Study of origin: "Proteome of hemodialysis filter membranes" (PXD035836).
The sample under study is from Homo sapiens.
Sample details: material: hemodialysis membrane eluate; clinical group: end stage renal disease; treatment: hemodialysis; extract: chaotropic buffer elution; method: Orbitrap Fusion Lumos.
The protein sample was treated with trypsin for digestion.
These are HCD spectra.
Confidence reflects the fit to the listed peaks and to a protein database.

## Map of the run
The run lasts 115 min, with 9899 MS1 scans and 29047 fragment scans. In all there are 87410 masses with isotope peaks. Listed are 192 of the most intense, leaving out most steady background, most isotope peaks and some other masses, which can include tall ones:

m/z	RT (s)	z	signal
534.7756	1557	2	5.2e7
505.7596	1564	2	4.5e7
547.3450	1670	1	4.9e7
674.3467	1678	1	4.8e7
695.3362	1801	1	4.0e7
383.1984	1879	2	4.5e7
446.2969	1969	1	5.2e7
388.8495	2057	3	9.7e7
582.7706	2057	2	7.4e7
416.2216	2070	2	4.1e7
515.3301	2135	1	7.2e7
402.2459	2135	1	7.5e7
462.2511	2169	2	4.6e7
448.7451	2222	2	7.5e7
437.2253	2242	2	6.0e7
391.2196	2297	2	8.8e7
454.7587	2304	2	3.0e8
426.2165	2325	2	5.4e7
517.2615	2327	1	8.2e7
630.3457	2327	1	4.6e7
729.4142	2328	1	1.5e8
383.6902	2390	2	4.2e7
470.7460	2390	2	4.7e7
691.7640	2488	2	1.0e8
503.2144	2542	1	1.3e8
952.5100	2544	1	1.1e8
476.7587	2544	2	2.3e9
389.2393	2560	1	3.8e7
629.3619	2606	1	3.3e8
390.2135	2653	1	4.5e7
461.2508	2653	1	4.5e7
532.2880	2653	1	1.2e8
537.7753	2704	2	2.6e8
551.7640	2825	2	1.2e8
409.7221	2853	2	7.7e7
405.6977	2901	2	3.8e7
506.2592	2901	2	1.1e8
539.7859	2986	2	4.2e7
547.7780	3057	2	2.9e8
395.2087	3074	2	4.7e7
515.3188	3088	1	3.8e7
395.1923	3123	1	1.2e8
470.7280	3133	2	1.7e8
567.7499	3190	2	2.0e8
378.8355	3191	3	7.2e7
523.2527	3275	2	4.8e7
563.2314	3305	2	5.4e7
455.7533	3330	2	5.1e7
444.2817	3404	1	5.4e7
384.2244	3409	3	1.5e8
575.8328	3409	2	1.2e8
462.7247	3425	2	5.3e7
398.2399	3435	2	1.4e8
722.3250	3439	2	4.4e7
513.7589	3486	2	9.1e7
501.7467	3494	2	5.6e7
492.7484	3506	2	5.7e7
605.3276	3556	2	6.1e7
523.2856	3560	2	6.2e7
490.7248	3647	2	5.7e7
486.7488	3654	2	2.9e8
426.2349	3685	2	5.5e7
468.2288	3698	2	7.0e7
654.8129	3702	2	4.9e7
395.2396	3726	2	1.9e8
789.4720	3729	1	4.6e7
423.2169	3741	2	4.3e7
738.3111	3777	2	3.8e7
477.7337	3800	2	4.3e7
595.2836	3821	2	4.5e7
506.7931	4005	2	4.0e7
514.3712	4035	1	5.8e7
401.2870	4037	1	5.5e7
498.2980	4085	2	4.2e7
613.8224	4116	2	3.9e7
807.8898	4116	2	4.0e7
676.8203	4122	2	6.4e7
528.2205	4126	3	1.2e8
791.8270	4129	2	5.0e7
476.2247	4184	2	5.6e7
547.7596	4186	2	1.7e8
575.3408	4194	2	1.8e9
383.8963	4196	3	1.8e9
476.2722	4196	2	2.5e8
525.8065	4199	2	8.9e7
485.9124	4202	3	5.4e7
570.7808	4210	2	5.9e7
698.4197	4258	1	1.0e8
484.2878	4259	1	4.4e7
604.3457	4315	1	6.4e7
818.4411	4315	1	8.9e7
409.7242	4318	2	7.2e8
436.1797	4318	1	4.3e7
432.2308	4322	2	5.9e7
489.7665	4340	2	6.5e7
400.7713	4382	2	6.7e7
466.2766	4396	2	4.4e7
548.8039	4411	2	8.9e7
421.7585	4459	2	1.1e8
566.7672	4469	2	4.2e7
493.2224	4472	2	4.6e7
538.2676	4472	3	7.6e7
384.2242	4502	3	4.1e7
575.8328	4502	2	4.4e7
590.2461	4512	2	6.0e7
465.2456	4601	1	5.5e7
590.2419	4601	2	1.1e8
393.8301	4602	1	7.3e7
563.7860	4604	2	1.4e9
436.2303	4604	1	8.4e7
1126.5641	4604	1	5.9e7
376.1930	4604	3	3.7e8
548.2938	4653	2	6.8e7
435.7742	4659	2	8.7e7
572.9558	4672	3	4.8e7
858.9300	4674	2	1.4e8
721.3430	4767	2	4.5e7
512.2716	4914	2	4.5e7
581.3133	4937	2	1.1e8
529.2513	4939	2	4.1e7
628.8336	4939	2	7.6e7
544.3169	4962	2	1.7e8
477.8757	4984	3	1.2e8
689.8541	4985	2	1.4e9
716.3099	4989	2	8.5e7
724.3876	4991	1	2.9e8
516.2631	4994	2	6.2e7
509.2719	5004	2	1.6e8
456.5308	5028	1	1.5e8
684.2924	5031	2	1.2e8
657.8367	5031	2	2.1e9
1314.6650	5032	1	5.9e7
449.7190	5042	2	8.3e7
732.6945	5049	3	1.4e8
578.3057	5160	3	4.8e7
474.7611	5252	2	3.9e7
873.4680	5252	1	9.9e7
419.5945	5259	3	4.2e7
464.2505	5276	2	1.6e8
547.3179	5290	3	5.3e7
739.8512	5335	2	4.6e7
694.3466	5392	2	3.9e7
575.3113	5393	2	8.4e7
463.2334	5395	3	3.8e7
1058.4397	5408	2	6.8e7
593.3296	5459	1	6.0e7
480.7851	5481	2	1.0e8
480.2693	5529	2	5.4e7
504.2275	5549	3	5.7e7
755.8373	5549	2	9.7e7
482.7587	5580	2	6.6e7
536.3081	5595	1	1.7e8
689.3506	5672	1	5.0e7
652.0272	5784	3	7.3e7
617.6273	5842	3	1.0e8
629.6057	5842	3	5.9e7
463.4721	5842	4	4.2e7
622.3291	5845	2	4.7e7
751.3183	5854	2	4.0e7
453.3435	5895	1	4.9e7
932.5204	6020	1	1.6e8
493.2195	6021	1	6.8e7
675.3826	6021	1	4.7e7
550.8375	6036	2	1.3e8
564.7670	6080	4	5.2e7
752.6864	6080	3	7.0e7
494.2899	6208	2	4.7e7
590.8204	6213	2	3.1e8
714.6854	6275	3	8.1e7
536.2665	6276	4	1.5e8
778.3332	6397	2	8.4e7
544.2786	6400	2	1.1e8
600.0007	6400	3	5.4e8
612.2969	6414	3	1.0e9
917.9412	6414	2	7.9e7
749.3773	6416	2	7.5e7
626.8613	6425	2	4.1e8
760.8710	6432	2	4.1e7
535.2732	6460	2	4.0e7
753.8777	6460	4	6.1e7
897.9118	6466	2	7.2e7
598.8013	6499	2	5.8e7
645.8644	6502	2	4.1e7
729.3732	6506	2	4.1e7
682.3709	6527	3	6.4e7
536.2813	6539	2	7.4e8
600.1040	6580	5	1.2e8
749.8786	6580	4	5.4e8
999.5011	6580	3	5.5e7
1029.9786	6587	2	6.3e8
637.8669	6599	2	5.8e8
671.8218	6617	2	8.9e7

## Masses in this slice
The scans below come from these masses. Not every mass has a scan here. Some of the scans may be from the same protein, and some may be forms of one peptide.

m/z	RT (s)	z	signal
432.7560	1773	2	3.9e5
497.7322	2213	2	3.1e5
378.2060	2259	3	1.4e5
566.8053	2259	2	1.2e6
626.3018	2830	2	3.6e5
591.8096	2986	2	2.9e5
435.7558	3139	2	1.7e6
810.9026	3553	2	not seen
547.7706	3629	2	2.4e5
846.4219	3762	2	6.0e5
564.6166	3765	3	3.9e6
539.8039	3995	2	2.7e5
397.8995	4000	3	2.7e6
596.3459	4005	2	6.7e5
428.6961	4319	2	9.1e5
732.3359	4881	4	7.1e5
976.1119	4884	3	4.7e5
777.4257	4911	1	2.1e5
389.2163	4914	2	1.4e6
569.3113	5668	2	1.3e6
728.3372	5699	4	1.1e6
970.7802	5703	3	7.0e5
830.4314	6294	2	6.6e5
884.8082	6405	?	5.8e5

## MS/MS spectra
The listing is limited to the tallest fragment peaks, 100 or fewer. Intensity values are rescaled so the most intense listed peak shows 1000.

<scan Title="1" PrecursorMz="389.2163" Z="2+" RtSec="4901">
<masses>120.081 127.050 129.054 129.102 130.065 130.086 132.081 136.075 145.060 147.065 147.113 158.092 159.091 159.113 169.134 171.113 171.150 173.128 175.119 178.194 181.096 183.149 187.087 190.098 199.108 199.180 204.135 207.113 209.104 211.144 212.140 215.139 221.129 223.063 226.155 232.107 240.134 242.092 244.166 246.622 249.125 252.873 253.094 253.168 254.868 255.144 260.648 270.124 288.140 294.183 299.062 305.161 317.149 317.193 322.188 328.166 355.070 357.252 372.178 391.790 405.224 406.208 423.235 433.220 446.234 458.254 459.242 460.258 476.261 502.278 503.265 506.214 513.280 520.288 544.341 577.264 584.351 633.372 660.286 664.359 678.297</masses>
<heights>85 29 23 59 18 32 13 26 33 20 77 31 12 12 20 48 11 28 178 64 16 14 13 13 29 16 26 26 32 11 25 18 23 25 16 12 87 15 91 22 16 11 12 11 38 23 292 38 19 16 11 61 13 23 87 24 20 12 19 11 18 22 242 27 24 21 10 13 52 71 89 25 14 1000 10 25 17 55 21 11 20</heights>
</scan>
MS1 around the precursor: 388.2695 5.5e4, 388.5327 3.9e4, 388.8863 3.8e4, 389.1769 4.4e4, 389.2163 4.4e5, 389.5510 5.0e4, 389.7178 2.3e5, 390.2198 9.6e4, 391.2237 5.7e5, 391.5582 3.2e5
Interpretation: GSLPTFR
Confidence: 98%
Alternative assignments: none
Labelled peaks: y(1) +R at 175.119, y(2) +F at 322.188, y(3) +T at 423.235, y(4) +P at 520.288, y(4)(2+) at 260.648, y(5) +L at 633.372, y(5)(2+) at 317.193, b(2) +GS at 145.060, y(1)-NH3 at 158.092, y(2)-NH3 at 305.161, y(3)-H2O at 405.224, y(3)-NH3 at 406.208, y(4)-H2O at 502.278, y(4)-NH3 at 503.265, b(2)-H2O at 127.050, b(3)-H2O at 240.134, internal PT-CO at 171.113, internal PT-H2O at 181.096, internal LP-CO at 183.149, internal PT at 199.108, internal LP at 211.144, internal TF-CO at 221.129, internal TF at 249.125, F immonium at 120.081

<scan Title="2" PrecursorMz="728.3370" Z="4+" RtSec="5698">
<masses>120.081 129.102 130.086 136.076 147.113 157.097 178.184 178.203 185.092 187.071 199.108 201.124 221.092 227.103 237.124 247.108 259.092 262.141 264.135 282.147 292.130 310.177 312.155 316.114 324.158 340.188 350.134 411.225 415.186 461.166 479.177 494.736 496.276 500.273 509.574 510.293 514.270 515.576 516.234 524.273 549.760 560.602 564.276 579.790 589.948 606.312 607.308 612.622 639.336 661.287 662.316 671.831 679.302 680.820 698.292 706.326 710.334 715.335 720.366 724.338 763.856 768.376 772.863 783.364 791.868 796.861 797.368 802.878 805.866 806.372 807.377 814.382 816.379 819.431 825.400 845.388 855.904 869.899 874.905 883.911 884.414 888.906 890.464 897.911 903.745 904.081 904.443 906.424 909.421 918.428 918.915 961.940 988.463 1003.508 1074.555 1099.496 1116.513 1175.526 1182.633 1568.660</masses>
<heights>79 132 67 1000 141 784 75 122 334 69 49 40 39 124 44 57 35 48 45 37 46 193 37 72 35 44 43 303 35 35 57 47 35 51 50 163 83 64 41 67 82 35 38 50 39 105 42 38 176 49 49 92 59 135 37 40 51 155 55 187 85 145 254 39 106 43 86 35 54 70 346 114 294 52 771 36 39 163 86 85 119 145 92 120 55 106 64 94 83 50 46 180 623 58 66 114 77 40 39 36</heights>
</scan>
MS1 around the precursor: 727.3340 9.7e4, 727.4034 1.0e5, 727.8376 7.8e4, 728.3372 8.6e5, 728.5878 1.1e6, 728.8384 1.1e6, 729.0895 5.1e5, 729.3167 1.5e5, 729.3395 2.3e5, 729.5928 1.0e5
Interpretation: SPPEISHGVVAHMSDSYQYGEEVTYK
Confidence: 99%
Alternative assignments: none
Labelled peaks: y(1) +K at 147.113, y(2) +Y at 310.177, y(3) +T at 411.225, y(4) +V at 510.293, y(5) +E at 639.336, y(6) +E at 768.376, y(7) +G at 825.400, y(8) +Y at 988.463, y(8)(2+) at 494.736, y(9) +Q at 1116.513, y(24)(3+) at 909.421, b(2) +SP at 185.092, b(3) +P at 282.147, b(5) +EI at 524.273, b(11) at 1074.555, b(12)(2+) +H at 606.312, b(13)(2+) +M at 671.831, b(15)(2+) +SD at 772.863, b(15)(3+) at 515.576, b(16)(2+) +S at 816.379, b(17)(2+) +Y at 897.911, b(18)(2+) +Q at 961.940, y(1)-H2O at 129.102, y(1)-NH3 at 130.086, y(9)-NH3 at 1099.496, y(9)-H2O(2+) at 549.760, b(3)-H2O at 264.135, b(15)-H2O(2+) at 763.856, b(17)-H2O(2+) at 888.906, a(2) at 157.097, a(5) at 496.276, internal GE at 187.071, internal PE-CO at 199.108, internal IS at 201.124, internal YG at 221.092, internal PE at 227.103, internal EE at 259.092, internal YQ at 292.130, internal GEE at 316.114, internal PPE at 324.158, internal PEI at 340.188, internal YGE at 350.134, internal YGEE at 479.177, internal PEISH at 564.276, Y immonium at 136.076

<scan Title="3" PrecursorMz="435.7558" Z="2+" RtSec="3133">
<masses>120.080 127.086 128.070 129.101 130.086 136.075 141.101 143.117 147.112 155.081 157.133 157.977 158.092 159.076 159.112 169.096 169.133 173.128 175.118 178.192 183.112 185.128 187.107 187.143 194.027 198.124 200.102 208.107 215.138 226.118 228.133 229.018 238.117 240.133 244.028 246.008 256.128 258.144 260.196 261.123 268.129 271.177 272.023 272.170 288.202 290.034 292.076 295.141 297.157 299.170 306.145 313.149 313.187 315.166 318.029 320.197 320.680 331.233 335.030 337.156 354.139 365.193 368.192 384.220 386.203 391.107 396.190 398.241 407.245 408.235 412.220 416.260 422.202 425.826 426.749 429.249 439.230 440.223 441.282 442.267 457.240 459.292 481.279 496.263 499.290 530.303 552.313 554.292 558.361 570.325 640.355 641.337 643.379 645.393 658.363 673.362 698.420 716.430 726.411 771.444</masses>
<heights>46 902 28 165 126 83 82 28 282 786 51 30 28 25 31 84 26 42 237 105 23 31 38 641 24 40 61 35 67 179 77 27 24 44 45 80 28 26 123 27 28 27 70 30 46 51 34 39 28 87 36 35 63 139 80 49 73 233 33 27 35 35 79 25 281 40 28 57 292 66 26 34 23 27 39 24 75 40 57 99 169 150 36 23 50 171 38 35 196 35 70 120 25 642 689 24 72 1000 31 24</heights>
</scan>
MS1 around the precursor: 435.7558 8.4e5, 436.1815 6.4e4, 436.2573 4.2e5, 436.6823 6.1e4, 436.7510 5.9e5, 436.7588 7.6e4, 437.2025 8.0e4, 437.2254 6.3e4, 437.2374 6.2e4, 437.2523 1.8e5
Interpretation: GPASVQAIK
Confidence: 99%
Alternative assignments: none
Labelled peaks: y(1) +K at 147.112, y(2) +I at 260.196, y(3) +A at 331.233, y(4) +Q at 459.292, y(5) +V at 558.361, y(6) +S at 645.393, y(7) +A at 716.430, y(8)(2+) +P at 407.245, b(2) +GP at 155.081, b(3) +A at 226.118, b(4) +S at 313.149, b(5) +V at 412.220, y(1)-H2O at 129.101, y(1)-NH3 at 130.086, y(4)-H2O at 441.282, y(4)-NH3 at 442.267, y(7)-H2O at 698.420, y(8)-H2O(2+) at 398.241, b(3)-H2O at 208.107, b(4)-H2O at 295.141, a(2) at 127.086, a(3) at 198.124, a(5) at 384.220, p-H2O(2+) at 426.749, internal PA-CO at 141.101, internal AI-CO at 157.133, internal AS at 159.076, internal SV-CO at 159.112, internal PA at 169.096, internal AI at 185.128, internal SV at 187.107, internal QA at 200.102, internal VQ at 228.133, internal PAS-H2O at 238.117, internal ASV-H2O at 240.133, internal PAS at 256.128, internal ASV at 258.144, internal SVQ-H2O at 297.157, internal VQA at 299.170, internal QAI at 313.187, internal SVQ at 315.166, internal ASVQ at 386.203, internal PASVQA at 554.292

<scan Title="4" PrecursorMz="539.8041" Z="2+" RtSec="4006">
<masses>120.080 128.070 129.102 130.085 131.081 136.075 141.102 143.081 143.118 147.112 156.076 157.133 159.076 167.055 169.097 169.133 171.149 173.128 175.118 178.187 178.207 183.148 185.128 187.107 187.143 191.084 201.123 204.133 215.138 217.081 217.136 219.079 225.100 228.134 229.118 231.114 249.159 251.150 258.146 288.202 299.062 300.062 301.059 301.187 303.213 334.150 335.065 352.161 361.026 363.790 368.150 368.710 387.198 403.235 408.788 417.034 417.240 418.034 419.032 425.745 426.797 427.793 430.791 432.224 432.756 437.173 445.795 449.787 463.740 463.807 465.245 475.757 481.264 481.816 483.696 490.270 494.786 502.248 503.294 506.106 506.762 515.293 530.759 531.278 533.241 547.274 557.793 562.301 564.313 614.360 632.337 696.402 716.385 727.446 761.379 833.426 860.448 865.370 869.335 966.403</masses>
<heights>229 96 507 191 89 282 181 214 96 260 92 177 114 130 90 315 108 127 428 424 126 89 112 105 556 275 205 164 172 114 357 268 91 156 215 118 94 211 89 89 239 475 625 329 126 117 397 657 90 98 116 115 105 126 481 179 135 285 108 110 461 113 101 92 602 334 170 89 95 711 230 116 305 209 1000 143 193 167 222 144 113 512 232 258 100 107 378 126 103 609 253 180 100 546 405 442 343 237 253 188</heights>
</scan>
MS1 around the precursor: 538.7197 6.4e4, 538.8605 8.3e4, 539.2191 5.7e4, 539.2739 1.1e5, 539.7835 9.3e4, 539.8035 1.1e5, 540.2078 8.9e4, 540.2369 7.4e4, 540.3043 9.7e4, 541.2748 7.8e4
Interpretation: DVHLVPDRK
Confidence: 99%
Alternative assignments: none
Labelled peaks: y(1) +K at 147.112, y(2) +R at 303.213, y(4) +PD at 515.293, y(5) +V at 614.360, y(6) +L at 727.446, y(7)(2+) +H at 432.756, b(3) +DVH at 352.161, b(4) +L at 465.245, b(5) +V at 564.313, y(1)-H2O at 129.102, y(1)-NH3 at 130.085, b(3)-H2O at 334.150, a(2) at 187.107

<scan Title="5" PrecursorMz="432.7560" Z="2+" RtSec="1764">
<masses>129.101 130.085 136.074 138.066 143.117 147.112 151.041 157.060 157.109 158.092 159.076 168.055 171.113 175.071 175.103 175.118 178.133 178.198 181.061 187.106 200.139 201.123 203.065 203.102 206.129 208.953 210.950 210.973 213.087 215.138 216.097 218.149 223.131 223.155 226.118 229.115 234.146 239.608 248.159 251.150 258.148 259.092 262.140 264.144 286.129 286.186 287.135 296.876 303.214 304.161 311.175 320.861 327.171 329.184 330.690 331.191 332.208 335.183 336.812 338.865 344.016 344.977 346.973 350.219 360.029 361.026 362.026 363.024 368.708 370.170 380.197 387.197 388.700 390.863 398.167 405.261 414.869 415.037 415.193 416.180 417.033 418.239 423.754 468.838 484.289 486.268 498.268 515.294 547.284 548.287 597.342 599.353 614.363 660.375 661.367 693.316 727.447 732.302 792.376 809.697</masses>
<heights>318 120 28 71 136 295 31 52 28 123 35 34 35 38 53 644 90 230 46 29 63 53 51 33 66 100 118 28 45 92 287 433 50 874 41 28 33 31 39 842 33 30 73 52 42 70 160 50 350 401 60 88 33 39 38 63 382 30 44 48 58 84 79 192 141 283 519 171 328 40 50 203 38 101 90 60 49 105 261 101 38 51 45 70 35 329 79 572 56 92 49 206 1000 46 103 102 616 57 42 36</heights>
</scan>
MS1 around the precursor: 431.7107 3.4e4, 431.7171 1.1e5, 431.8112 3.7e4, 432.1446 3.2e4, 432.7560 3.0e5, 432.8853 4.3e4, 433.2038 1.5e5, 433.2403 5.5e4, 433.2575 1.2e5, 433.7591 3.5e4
Compared with scan 4, the neutral mass is about 214.10 Da lighter. Shared peaks include that scan's y(1), y(2), y(4), y(5) and y(6). Moved by the same mass: scan 4's b(4) to 251.150 (b(2) here), b(5) to 350.219 (b(3) here).
Interpretation: HLVPDRK
Confidence: 99%
Alternative assignments: none
Labelled peaks: y(1) +K at 147.112, y(2) +R at 303.214, y(3) +D at 418.239, y(4) +P at 515.294, y(4)(2+) at 258.148, y(5) +V at 614.363, y(6) +L at 727.447, b(2) +HL at 251.150, b(3) +V at 350.219, y(1)-H2O at 129.101, y(1)-NH3 at 130.085, y(2)-NH3 at 286.186, y(4)-NH3 at 498.268, y(5)-NH3 at 597.342, b(3)-H2O at 332.208, b(4)-H2O(2+) at 215.138, a(2) at 223.155, p-H2O(2+) at 423.754

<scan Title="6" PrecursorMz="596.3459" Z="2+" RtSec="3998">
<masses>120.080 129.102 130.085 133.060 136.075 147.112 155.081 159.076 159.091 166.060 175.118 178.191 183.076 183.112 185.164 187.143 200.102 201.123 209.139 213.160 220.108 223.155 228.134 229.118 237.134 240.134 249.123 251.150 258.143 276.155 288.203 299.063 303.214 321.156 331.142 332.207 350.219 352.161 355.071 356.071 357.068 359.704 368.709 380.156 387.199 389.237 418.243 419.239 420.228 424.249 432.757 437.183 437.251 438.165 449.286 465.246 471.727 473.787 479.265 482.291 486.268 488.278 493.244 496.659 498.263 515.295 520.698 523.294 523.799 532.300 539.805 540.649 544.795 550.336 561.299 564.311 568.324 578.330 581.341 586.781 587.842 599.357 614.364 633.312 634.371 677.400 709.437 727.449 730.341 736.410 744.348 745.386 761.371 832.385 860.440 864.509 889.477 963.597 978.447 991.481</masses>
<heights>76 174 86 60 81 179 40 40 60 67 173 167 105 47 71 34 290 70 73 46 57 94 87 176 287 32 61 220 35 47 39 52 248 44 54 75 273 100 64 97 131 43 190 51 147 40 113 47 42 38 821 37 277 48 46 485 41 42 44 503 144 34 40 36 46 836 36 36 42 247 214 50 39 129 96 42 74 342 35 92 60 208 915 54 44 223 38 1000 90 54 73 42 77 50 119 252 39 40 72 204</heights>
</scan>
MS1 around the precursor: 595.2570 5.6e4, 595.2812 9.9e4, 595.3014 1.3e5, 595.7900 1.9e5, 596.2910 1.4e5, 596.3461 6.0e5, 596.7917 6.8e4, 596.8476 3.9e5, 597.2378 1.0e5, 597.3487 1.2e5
Relative to scan 4, this peptide measures about 113.08 Da heavier. Recurring here: scan 4's y(1), y(2), y(4), y(5), y(6) and y(7)(2+). Shifted by that mass: scan 4's b(3) to 465.246 (b(4) here), b(4) to 578.330 (b(5) here), b(5) to 677.400 (b(6) here).
Interpretation: IDVHLVPDRK
Confidence: 99%
Alternative assignments: none
Labelled peaks: y(1) +K at 147.112, y(2) +R at 303.214, y(3) +D at 418.243, y(4) +P at 515.295, y(5) +V at 614.364, y(6) +L at 727.449, y(7) +H at 864.509, y(7)(2+) at 432.757, y(8)(2+) +V at 482.291, y(9)(2+) +D at 539.805, b(2) +ID at 229.118, b(4) +VH at 465.246, b(5) +L at 578.330, b(6) +V at 677.400, b(8) +PD at 889.477, b(9)(2+) +R at 523.294, y(1)-H2O at 129.102, y(1)-NH3 at 130.085, y(4)-NH3 at 498.263, y(6)-H2O at 709.437, a(2) at 201.123, a(4) at 437.251, a(5) at 550.336, internal LV-CO at 185.164, internal VH-CO at 209.139, internal LV at 213.160, internal HL-CO at 223.155, internal VH at 237.134, internal HL at 251.150, internal VHL at 350.219, internal DVH at 352.161, internal VHLV at 449.286, b(9)(2+) iso1 at 523.799

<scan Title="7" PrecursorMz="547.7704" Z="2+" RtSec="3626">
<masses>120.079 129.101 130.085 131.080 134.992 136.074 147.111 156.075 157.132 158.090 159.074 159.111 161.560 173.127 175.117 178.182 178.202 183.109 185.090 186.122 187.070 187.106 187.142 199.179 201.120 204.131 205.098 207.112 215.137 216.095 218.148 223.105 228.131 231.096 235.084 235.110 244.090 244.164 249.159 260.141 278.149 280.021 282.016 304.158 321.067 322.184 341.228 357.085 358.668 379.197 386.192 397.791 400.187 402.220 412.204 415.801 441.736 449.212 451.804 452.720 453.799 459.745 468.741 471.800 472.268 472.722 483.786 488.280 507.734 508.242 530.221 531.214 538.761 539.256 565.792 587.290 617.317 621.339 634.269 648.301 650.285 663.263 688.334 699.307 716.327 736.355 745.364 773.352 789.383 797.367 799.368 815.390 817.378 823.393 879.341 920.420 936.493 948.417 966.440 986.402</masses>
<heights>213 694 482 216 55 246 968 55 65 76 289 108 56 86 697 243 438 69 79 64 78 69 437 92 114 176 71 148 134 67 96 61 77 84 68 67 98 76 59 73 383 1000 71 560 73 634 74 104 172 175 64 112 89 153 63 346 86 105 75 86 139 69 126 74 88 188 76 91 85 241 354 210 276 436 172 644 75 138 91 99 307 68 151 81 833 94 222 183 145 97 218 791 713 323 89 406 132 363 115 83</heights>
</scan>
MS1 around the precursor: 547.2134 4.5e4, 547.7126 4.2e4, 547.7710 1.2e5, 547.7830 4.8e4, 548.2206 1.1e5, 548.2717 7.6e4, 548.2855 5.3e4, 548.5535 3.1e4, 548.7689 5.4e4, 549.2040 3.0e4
Interpretation: RALMDETMK
Confidence: 99%
Alternative assignments: none
Labelled peaks: y(1) +K at 147.111, y(2) +M at 278.149, y(3) +T at 379.197, y(4) +E at 508.242, b(3) +RAL at 341.228, b(4) +M at 472.268, b(5) +D at 587.290, b(6) +E at 716.327, b(6)(2+) at 358.668, b(7) +T at 817.378, b(8) +M at 948.417, y(1)-H2O at 129.101, y(1)-NH3 at 130.085, y(2)-H2O at 260.141, y(8)-H2O at 920.420, b(6)-NH3 at 699.307, b(7)-H2O at 799.368, b(7)-H2O(2+) at 400.187, a(6) at 688.334, a(7) at 789.383, p-H2O(2+) at 538.761, p-NH3(2+) at 539.256

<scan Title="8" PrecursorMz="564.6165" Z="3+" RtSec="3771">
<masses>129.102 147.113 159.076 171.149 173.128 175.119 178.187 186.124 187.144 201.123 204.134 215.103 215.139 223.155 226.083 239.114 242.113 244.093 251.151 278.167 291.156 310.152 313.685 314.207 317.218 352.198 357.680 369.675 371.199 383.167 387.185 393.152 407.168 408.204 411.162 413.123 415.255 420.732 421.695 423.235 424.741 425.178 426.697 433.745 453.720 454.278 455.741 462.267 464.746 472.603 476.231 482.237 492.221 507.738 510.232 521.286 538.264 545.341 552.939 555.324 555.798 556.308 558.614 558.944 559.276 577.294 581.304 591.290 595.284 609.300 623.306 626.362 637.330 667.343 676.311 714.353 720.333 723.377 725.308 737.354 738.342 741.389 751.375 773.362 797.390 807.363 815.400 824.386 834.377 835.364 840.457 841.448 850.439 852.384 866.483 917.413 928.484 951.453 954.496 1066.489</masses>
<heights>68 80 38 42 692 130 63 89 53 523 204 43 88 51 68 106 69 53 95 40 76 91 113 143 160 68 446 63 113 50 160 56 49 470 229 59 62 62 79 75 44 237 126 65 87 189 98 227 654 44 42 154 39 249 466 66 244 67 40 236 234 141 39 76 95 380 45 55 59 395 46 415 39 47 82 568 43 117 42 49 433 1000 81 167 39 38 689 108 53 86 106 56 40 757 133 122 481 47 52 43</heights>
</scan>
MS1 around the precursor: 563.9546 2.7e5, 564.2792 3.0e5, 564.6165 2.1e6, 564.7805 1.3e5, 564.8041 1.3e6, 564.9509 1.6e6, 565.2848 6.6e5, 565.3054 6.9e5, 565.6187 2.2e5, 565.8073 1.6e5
Interpretation: DGTHVVENVDATHIGK
Confidence: 99%
Alternative assignments: none
Labelled peaks: y(1) +K at 147.113, y(2) +G at 204.134, y(3) +I at 317.218, y(4) +H at 454.278, y(5) +T at 555.324, y(5)(2+) at 278.167, y(6) +A at 626.362, y(6)(2+) at 313.685, y(7) +D at 741.389, y(7)(2+) at 371.199, y(8) +V at 840.457, y(8)(2+) at 420.732, y(9) +N at 954.496, b(4) at 411.162, b(5) +V at 510.232, b(6) +V at 609.300, b(7) +E at 738.342, b(7)(2+) at 369.675, b(8) +N at 852.384, b(8)(2+) at 426.697, b(9) +V at 951.453, b(9)(2+) at 476.231, b(10) +D at 1066.489, b(15)(2+) at 773.362, y(1)-H2O at 129.102, y(2)-H2O at 186.124, y(7)-H2O at 723.377, b(4)-H2O at 393.152, b(5)-H2O at 492.221, b(6)-H2O at 591.290, b(7)-H2O at 720.333, b(8)-H2O at 834.377, b(8)-NH3 at 835.364, a(4) at 383.167, a(5) at 482.237, a(6) at 581.304, a(8) at 824.386, p-H2O(3+) at 558.614, p-NH3(3+) at 558.944, internal ATH at 310.152, internal THI at 352.198, internal VDAT at 387.185, internal ATHI at 423.235, internal DATH at 425.178, p-NH3(3+) iso1 at 559.276
Apparently also in the isolation window: DC(cam)HLAQVPSHTVVAR, charge 3, m/z 563.95; its peaks: y(1) at 175.119, b(3) at 413.123, y(5) at 545.341, b(6) at 725.308, y(8) at 866.483

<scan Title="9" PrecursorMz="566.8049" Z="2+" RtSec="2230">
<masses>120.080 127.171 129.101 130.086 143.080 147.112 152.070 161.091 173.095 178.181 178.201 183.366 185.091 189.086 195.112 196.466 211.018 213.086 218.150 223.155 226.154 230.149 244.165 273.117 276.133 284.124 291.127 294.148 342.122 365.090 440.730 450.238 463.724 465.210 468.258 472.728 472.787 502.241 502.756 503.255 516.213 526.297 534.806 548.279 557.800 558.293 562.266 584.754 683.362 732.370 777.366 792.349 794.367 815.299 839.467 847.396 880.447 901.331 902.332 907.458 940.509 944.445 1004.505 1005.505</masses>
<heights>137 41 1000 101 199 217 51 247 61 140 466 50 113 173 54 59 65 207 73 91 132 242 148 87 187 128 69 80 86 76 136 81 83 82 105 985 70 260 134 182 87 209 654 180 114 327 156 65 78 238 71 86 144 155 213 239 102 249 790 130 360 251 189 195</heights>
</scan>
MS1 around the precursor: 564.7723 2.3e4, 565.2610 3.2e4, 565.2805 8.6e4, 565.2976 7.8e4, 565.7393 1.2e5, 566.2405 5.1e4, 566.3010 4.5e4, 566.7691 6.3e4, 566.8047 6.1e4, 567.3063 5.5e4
Interpretation: KPLNTEGVM(ox)K
Confidence: 99%
Alternative assignments: none
Labelled peaks: y(1) +K at 147.112, y(2) +M(ox) at 294.148, y(4) +GV at 450.238, y(7) +NTE at 794.367, y(8) +L at 907.458, y(9) +P at 1004.505, y(9)(2+) at 502.756, b(2) +KP at 226.154, b(6) at 683.362, b(8) +GV at 839.467, y(1)-H2O at 129.101, y(1)-NH3 at 130.086, y(2)-CH4SO at 230.149, y(9)-CH4SO at 940.509, p-CH4SO(2+) at 534.806, p-H2O(2+) at 557.800, p-NH3(2+) at 558.293, y(9) iso1 at 1005.505

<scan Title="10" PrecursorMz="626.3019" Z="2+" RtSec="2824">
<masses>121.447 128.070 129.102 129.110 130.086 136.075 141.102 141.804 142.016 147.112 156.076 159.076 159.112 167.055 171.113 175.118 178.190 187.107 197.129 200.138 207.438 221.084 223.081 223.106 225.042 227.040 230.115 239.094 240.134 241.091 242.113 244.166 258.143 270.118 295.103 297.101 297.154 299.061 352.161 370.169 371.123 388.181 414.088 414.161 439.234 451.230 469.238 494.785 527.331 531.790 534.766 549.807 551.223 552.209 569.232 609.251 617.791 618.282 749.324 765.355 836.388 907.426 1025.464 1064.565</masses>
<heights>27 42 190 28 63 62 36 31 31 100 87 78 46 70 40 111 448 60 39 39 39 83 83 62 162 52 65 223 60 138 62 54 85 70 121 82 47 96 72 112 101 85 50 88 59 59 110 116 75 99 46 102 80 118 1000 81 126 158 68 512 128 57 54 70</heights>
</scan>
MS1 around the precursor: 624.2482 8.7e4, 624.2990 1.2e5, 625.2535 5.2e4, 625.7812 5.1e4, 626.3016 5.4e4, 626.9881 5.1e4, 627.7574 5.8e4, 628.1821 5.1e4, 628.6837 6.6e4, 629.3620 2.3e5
Interpretation: VGTSAAPVPSDNH
Confidence: 99%
Alternative assignments: none
Labelled peaks: y(1) +H at 156.076, y(2) +N at 270.118, y(5) +PSD at 569.232, y(7) +PV at 765.355, y(8) +A at 836.388, y(9) +A at 907.426, b(3) +VGT at 258.143, y(5)-H2O at 551.223, y(5)-NH3 at 552.209, b(3)-H2O at 240.134, b(6)-H2O at 469.238, a(2) at 129.102, p-NH3(2+) at 617.791, internal SAA at 230.115, internal PSDN at 414.161

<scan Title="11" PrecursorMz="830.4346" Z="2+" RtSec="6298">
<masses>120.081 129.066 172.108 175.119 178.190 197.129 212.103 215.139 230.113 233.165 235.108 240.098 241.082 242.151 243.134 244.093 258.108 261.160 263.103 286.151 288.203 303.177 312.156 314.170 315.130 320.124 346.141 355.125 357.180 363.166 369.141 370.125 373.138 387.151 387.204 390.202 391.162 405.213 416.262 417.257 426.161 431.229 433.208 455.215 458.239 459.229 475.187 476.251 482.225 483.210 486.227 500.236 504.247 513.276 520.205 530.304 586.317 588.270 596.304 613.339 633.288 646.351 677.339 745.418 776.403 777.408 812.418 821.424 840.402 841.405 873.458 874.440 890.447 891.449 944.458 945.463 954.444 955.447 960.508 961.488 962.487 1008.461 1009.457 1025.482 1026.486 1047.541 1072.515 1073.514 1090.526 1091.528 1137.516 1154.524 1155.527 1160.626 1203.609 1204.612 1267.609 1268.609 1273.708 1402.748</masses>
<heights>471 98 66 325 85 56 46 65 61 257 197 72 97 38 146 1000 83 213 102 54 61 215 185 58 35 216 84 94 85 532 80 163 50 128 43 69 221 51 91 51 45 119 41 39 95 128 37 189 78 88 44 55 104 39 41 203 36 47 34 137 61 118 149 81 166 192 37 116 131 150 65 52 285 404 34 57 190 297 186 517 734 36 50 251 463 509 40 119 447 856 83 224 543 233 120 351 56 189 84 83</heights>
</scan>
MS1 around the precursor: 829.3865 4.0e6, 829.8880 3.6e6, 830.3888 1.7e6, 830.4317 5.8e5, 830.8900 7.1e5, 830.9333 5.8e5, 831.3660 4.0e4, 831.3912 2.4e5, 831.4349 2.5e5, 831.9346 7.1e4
Interpretation: QEELLSSQVTQELR
Confidence: 98%
Alternative assignments: none
Labelled peaks: y(1) +R at 175.119, y(2) +L at 288.203, y(5) +TQE at 646.351, y(6) +V at 745.418, y(8) +SQ at 960.508, y(9) +S at 1047.541, y(10) +L at 1160.626, y(11) +L at 1273.708, y(12) +E at 1402.748, b(2) +QE at 258.108, b(3) +E at 387.151, b(4) +L at 500.236, b(2)-H2O at 240.098, b(2)-NH3 at 241.082, b(3)-H2O at 369.141, b(3)-NH3 at 370.125, b(4)-H2O at 482.225, b(4)-NH3 at 483.210, a(2) at 230.113, p-H2O(2+) at 821.424

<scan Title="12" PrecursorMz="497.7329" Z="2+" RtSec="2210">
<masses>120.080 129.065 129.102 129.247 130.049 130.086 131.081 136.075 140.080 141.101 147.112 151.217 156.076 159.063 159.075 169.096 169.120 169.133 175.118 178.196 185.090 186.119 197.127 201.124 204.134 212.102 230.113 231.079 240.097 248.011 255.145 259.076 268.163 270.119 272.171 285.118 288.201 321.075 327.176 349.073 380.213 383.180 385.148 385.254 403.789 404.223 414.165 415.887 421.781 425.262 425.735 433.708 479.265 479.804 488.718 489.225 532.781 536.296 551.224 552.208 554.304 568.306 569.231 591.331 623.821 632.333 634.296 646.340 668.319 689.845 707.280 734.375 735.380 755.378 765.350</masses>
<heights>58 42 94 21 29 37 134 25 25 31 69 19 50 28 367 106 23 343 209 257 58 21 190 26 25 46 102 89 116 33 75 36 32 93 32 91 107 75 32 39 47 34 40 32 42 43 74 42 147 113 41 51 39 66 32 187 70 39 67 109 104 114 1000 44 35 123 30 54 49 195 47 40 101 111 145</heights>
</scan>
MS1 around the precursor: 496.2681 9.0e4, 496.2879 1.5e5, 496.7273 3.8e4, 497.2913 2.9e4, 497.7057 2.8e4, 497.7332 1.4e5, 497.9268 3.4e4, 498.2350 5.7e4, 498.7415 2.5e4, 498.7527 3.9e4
Compared with scan 10, the neutral mass is about 257.14 Da lighter. Shared peaks include scan 10's y(1), y(2), y(5) and y(7).
Interpretation: SAAPVPSDNH
Confidence: 99%
Alternative assignments: none
Labelled peaks: y(1) +H at 156.076, y(2) +N at 270.119, y(3) +D at 385.148, y(5) +PS at 569.231, y(5)(2+) at 285.118, y(7) +PV at 765.350, y(7)(2+) at 383.180, b(2) +SA at 159.075, b(3) +A at 230.113, y(5)-H2O at 551.224, y(5)-NH3 at 552.208, b(3)-H2O at 212.102, a(2) at 131.081, p-H2O(2+) at 488.718, p-NH3(2+) at 489.225, internal APV at 268.163

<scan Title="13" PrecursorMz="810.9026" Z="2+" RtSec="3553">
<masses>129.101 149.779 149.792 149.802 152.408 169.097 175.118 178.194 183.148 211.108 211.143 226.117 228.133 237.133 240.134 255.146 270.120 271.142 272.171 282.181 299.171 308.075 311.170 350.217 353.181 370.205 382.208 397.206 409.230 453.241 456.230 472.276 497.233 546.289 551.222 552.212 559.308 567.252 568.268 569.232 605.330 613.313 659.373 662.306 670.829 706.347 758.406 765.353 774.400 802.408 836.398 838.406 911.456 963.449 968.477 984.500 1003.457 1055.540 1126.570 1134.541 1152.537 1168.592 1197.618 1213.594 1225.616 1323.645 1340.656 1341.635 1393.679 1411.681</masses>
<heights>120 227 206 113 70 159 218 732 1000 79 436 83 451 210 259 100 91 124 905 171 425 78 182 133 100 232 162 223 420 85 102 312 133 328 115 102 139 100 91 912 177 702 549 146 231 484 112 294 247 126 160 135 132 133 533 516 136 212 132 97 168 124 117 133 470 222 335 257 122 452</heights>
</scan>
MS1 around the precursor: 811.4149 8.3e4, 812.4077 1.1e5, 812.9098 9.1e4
Compared with scan 10, this peptide measures about 369.20 Da heavier. Recurring here: scan 10's y(2), y(5), y(7) and y(8).
Interpretation: VQAAVGTSAAPVPSDNH
Confidence: 99%
Alternative assignments: none
Labelled peaks: y(2) +NH at 270.120, y(5) +PSD at 569.232, y(7) +PV at 765.353, y(8) +A at 836.398, y(12) at 1152.537, y(15) +AAV at 1393.679, b(2) +VQ at 228.133, b(3) +A at 299.171, b(4) +A at 370.205, y(5)-H2O at 551.222, y(5)-NH3 at 552.212, b(2)-NH3 at 211.108, b(4)-NH3 at 353.181

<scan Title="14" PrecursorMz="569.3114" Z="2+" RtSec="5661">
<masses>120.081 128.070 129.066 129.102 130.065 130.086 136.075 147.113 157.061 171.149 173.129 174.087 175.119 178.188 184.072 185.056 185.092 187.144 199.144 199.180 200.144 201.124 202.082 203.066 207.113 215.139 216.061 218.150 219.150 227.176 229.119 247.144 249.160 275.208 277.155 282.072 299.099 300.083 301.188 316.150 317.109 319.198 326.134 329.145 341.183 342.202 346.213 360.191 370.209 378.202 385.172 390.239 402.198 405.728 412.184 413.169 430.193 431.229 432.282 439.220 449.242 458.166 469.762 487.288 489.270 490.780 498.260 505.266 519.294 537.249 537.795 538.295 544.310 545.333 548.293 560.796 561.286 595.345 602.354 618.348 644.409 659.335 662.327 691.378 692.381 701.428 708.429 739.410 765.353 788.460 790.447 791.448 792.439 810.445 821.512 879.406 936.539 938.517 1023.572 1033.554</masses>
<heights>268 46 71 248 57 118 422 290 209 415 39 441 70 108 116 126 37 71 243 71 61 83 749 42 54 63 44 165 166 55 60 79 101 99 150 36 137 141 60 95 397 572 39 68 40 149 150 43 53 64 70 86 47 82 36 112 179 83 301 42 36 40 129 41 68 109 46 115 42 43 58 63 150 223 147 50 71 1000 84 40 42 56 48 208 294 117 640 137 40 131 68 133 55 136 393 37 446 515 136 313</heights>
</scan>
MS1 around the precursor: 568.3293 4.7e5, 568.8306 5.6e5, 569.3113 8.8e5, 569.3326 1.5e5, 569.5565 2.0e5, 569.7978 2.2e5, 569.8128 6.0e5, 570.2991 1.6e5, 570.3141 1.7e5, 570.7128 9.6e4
Interpretation: NSDLIYITAK
Confidence: 99%
Alternative assignments: none
Labelled peaks: y(1) +K at 147.113, y(2) +A at 218.150, y(3) +T at 319.198, y(4) +I at 432.282, y(5) +Y at 595.345, y(6) +I at 708.429, y(7) +L at 821.512, y(8) +D at 936.539, y(9) +S at 1023.572, b(2) +NS at 202.082, b(3) +D at 317.109, b(4) +L at 430.193, y(1)-H2O at 129.102, y(1)-NH3 at 130.086, y(2)-NH3 at 201.124, y(3)-H2O at 301.188, b(2)-H2O at 184.072, b(2)-NH3 at 185.056, b(3)-H2O at 299.099, b(3)-NH3 at 300.083, b(4)-H2O at 412.184, b(4)-NH3 at 413.169, a(2) at 174.087, a(4) at 402.198, p-NH3(2+) at 560.796, internal IT-CO at 187.144, internal LI-CO at 199.180, internal SD at 203.066, internal IT at 215.139, internal LI at 227.176, internal DL at 229.119, internal IY-CO at 249.160, internal IY at 277.155, internal SDL at 316.150, internal DLI at 342.202, internal YIT-H2O at 360.191, internal YIT at 378.202, internal LIY at 390.239, internal YITA at 449.242, internal DLIY at 505.266, Y immonium at 136.075

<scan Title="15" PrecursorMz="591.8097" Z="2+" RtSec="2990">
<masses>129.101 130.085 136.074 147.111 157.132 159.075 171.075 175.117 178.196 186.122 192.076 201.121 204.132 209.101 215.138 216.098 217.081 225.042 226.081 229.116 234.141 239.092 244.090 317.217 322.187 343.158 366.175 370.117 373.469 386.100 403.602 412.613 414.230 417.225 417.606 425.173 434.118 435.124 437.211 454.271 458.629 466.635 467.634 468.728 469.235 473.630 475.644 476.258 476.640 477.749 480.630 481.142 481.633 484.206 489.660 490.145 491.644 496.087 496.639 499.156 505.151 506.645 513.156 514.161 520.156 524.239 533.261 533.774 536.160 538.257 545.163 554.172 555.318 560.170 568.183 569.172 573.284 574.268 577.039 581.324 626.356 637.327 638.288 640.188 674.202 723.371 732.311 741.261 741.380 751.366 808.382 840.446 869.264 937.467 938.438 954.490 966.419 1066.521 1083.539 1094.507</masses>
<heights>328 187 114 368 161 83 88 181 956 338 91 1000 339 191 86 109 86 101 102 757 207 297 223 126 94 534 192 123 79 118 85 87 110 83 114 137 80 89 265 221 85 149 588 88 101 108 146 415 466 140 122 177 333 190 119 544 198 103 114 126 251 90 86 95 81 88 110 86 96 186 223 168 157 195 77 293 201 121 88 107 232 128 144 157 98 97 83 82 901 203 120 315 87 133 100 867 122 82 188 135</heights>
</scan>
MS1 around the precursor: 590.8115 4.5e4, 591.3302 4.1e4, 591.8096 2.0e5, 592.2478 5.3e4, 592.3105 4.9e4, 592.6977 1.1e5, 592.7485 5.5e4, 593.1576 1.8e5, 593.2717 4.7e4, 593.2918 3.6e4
Compared with scan 8, the neutral mass is about 509.22 Da lighter. Shared peaks include scan 8's y(2), y(3), y(4), y(5), y(6), y(7), y(8) and y(9). Shifted by that mass: that scan's b(7) to 229.116 (b(2) here), b(8) to 343.158 (b(3) here).
Interpretation: VENVDATHIGK
Confidence: 99%
Alternative assignments: none
Labelled peaks: y(1) +K at 147.111, y(2) +G at 204.132, y(3) +I at 317.217, y(4) +H at 454.271, y(5) +T at 555.318, y(6) +A at 626.356, y(7) +D at 741.380, y(8) +V at 840.446, y(9) +N at 954.490, y(9)(2+) at 477.749, y(10) +E at 1083.539, b(2) +VE at 229.116, b(3) +N at 343.158, y(1)-H2O at 129.101, y(1)-NH3 at 130.085, y(2)-H2O at 186.122, y(7)-H2O at 723.371, y(9)-NH3 at 937.467, y(9)-NH3(2+) at 469.235, y(10)-H2O(2+) at 533.261, a(2) at 201.121, internal DATH at 425.173

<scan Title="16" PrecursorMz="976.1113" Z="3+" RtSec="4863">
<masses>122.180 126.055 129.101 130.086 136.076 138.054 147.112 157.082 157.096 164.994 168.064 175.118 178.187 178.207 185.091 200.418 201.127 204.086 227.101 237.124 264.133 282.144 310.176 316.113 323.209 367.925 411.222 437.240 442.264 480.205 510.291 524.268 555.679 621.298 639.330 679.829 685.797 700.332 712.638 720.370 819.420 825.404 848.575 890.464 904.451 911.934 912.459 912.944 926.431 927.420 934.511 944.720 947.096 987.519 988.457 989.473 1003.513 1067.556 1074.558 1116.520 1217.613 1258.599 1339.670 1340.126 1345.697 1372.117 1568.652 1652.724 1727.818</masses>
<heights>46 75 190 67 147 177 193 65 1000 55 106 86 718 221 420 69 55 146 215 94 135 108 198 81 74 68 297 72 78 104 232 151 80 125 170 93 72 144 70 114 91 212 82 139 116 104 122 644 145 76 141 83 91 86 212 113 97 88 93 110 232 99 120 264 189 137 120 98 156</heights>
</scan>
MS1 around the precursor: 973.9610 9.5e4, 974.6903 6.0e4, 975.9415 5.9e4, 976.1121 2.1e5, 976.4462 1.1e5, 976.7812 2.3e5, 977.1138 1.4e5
Against scan 2, this peptide measures about 15.99 Da heavier. Shared peaks include that scan's y(1), y(2), y(3), y(4), y(5), y(7), y(8) and y(9). Shifted by that mass, divided by the ion's charge: that scan's b(13)(2+) to 679.829.
Interpretation: SPPEISHGVVAHM(ox)SDSYQYGEEVTYK
Confidence: 99%
Alternative assignments: none
Labelled peaks: y(1) +K at 147.112, y(2) +Y at 310.176, y(3) +T at 411.222, y(4) +V at 510.291, y(5) +E at 639.330, y(7) +GE at 825.404, y(8) +Y at 988.457, y(9) +Q at 1116.520, y(13) at 1568.652, y(25)(3+) at 947.096, b(2) +SP at 185.091, b(3) +P at 282.144, b(5) +EI at 524.268, b(9) at 904.451, b(10) +V at 1003.513, b(11) +A at 1074.558, b(13)(2+) +HM(ox) at 679.829, y(1)-H2O at 129.101, y(1)-NH3 at 130.086, b(3)-H2O at 264.133, a(2) at 157.096, internal GEE at 316.113, internal PPEI at 437.240, internal PEISHG at 621.298, Y immonium at 136.076

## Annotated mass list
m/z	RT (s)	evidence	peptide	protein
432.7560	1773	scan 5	HLVPDRK	CFH
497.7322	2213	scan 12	SAAPVPSDNH	APOE
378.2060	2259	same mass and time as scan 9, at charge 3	KPLNTEGVM(ox)K	F13A1
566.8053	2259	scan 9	KPLNTEGVM(ox)K	F13A1
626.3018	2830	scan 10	VGTSAAPVPSDNH	APOE
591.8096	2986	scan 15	VENVDATHIGK	F13A1
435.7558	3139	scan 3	GPASVQAIK	F13A1
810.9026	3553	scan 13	VQAAVGTSAAPVPSDNH	APOE
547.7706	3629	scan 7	RALMDETMK	APOE
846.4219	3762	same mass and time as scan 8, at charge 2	DGTHVVENVDATHIGK	F13A1
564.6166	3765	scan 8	DGTHVVENVDATHIGK	F13A1
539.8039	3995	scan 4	DVHLVPDRK	CFH
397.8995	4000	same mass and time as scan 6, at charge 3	IDVHLVPDRK	CFH
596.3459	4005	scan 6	IDVHLVPDRK	CFH
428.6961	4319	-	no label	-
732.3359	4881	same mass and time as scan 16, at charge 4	SPPEISHGVVAHM(ox)SDSYQYGEEVTYK	CFH
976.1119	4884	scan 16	SPPEISHGVVAHM(ox)SDSYQYGEEVTYK	CFH
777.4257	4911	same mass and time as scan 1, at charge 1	GSLPTFR	GP1BA
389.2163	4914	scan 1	GSLPTFR	GP1BA
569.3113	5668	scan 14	NSDLIYITAK	F13A1
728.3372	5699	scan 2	SPPEISHGVVAHMSDSYQYGEEVTYK	CFH
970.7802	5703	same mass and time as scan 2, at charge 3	SPPEISHGVVAHMSDSYQYGEEVTYK	CFH
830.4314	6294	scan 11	QEELLSSQVTQELR	APOE
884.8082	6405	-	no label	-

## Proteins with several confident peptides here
- Scans 2, 4, 5, 6 and 16: 4 peptides of Complement factor H (CFH, P08603). These scans cover residues 574-583 and 933-958 of its 1231 residues.
- Scans 3, 8, 9, 14 and 15: 5 peptides of Coagulation factor XIII A chain (F13A1, P00488). These scans cover residues 411-419, 437-446, 448-463 and 505-514 of its 732 residues.
- Scans 7, 10, 11, 12 and 13: 5 peptides of Apolipoprotein E (APOE, P02649). These scans cover residues 66-87 and 301-317 of its 317 residues.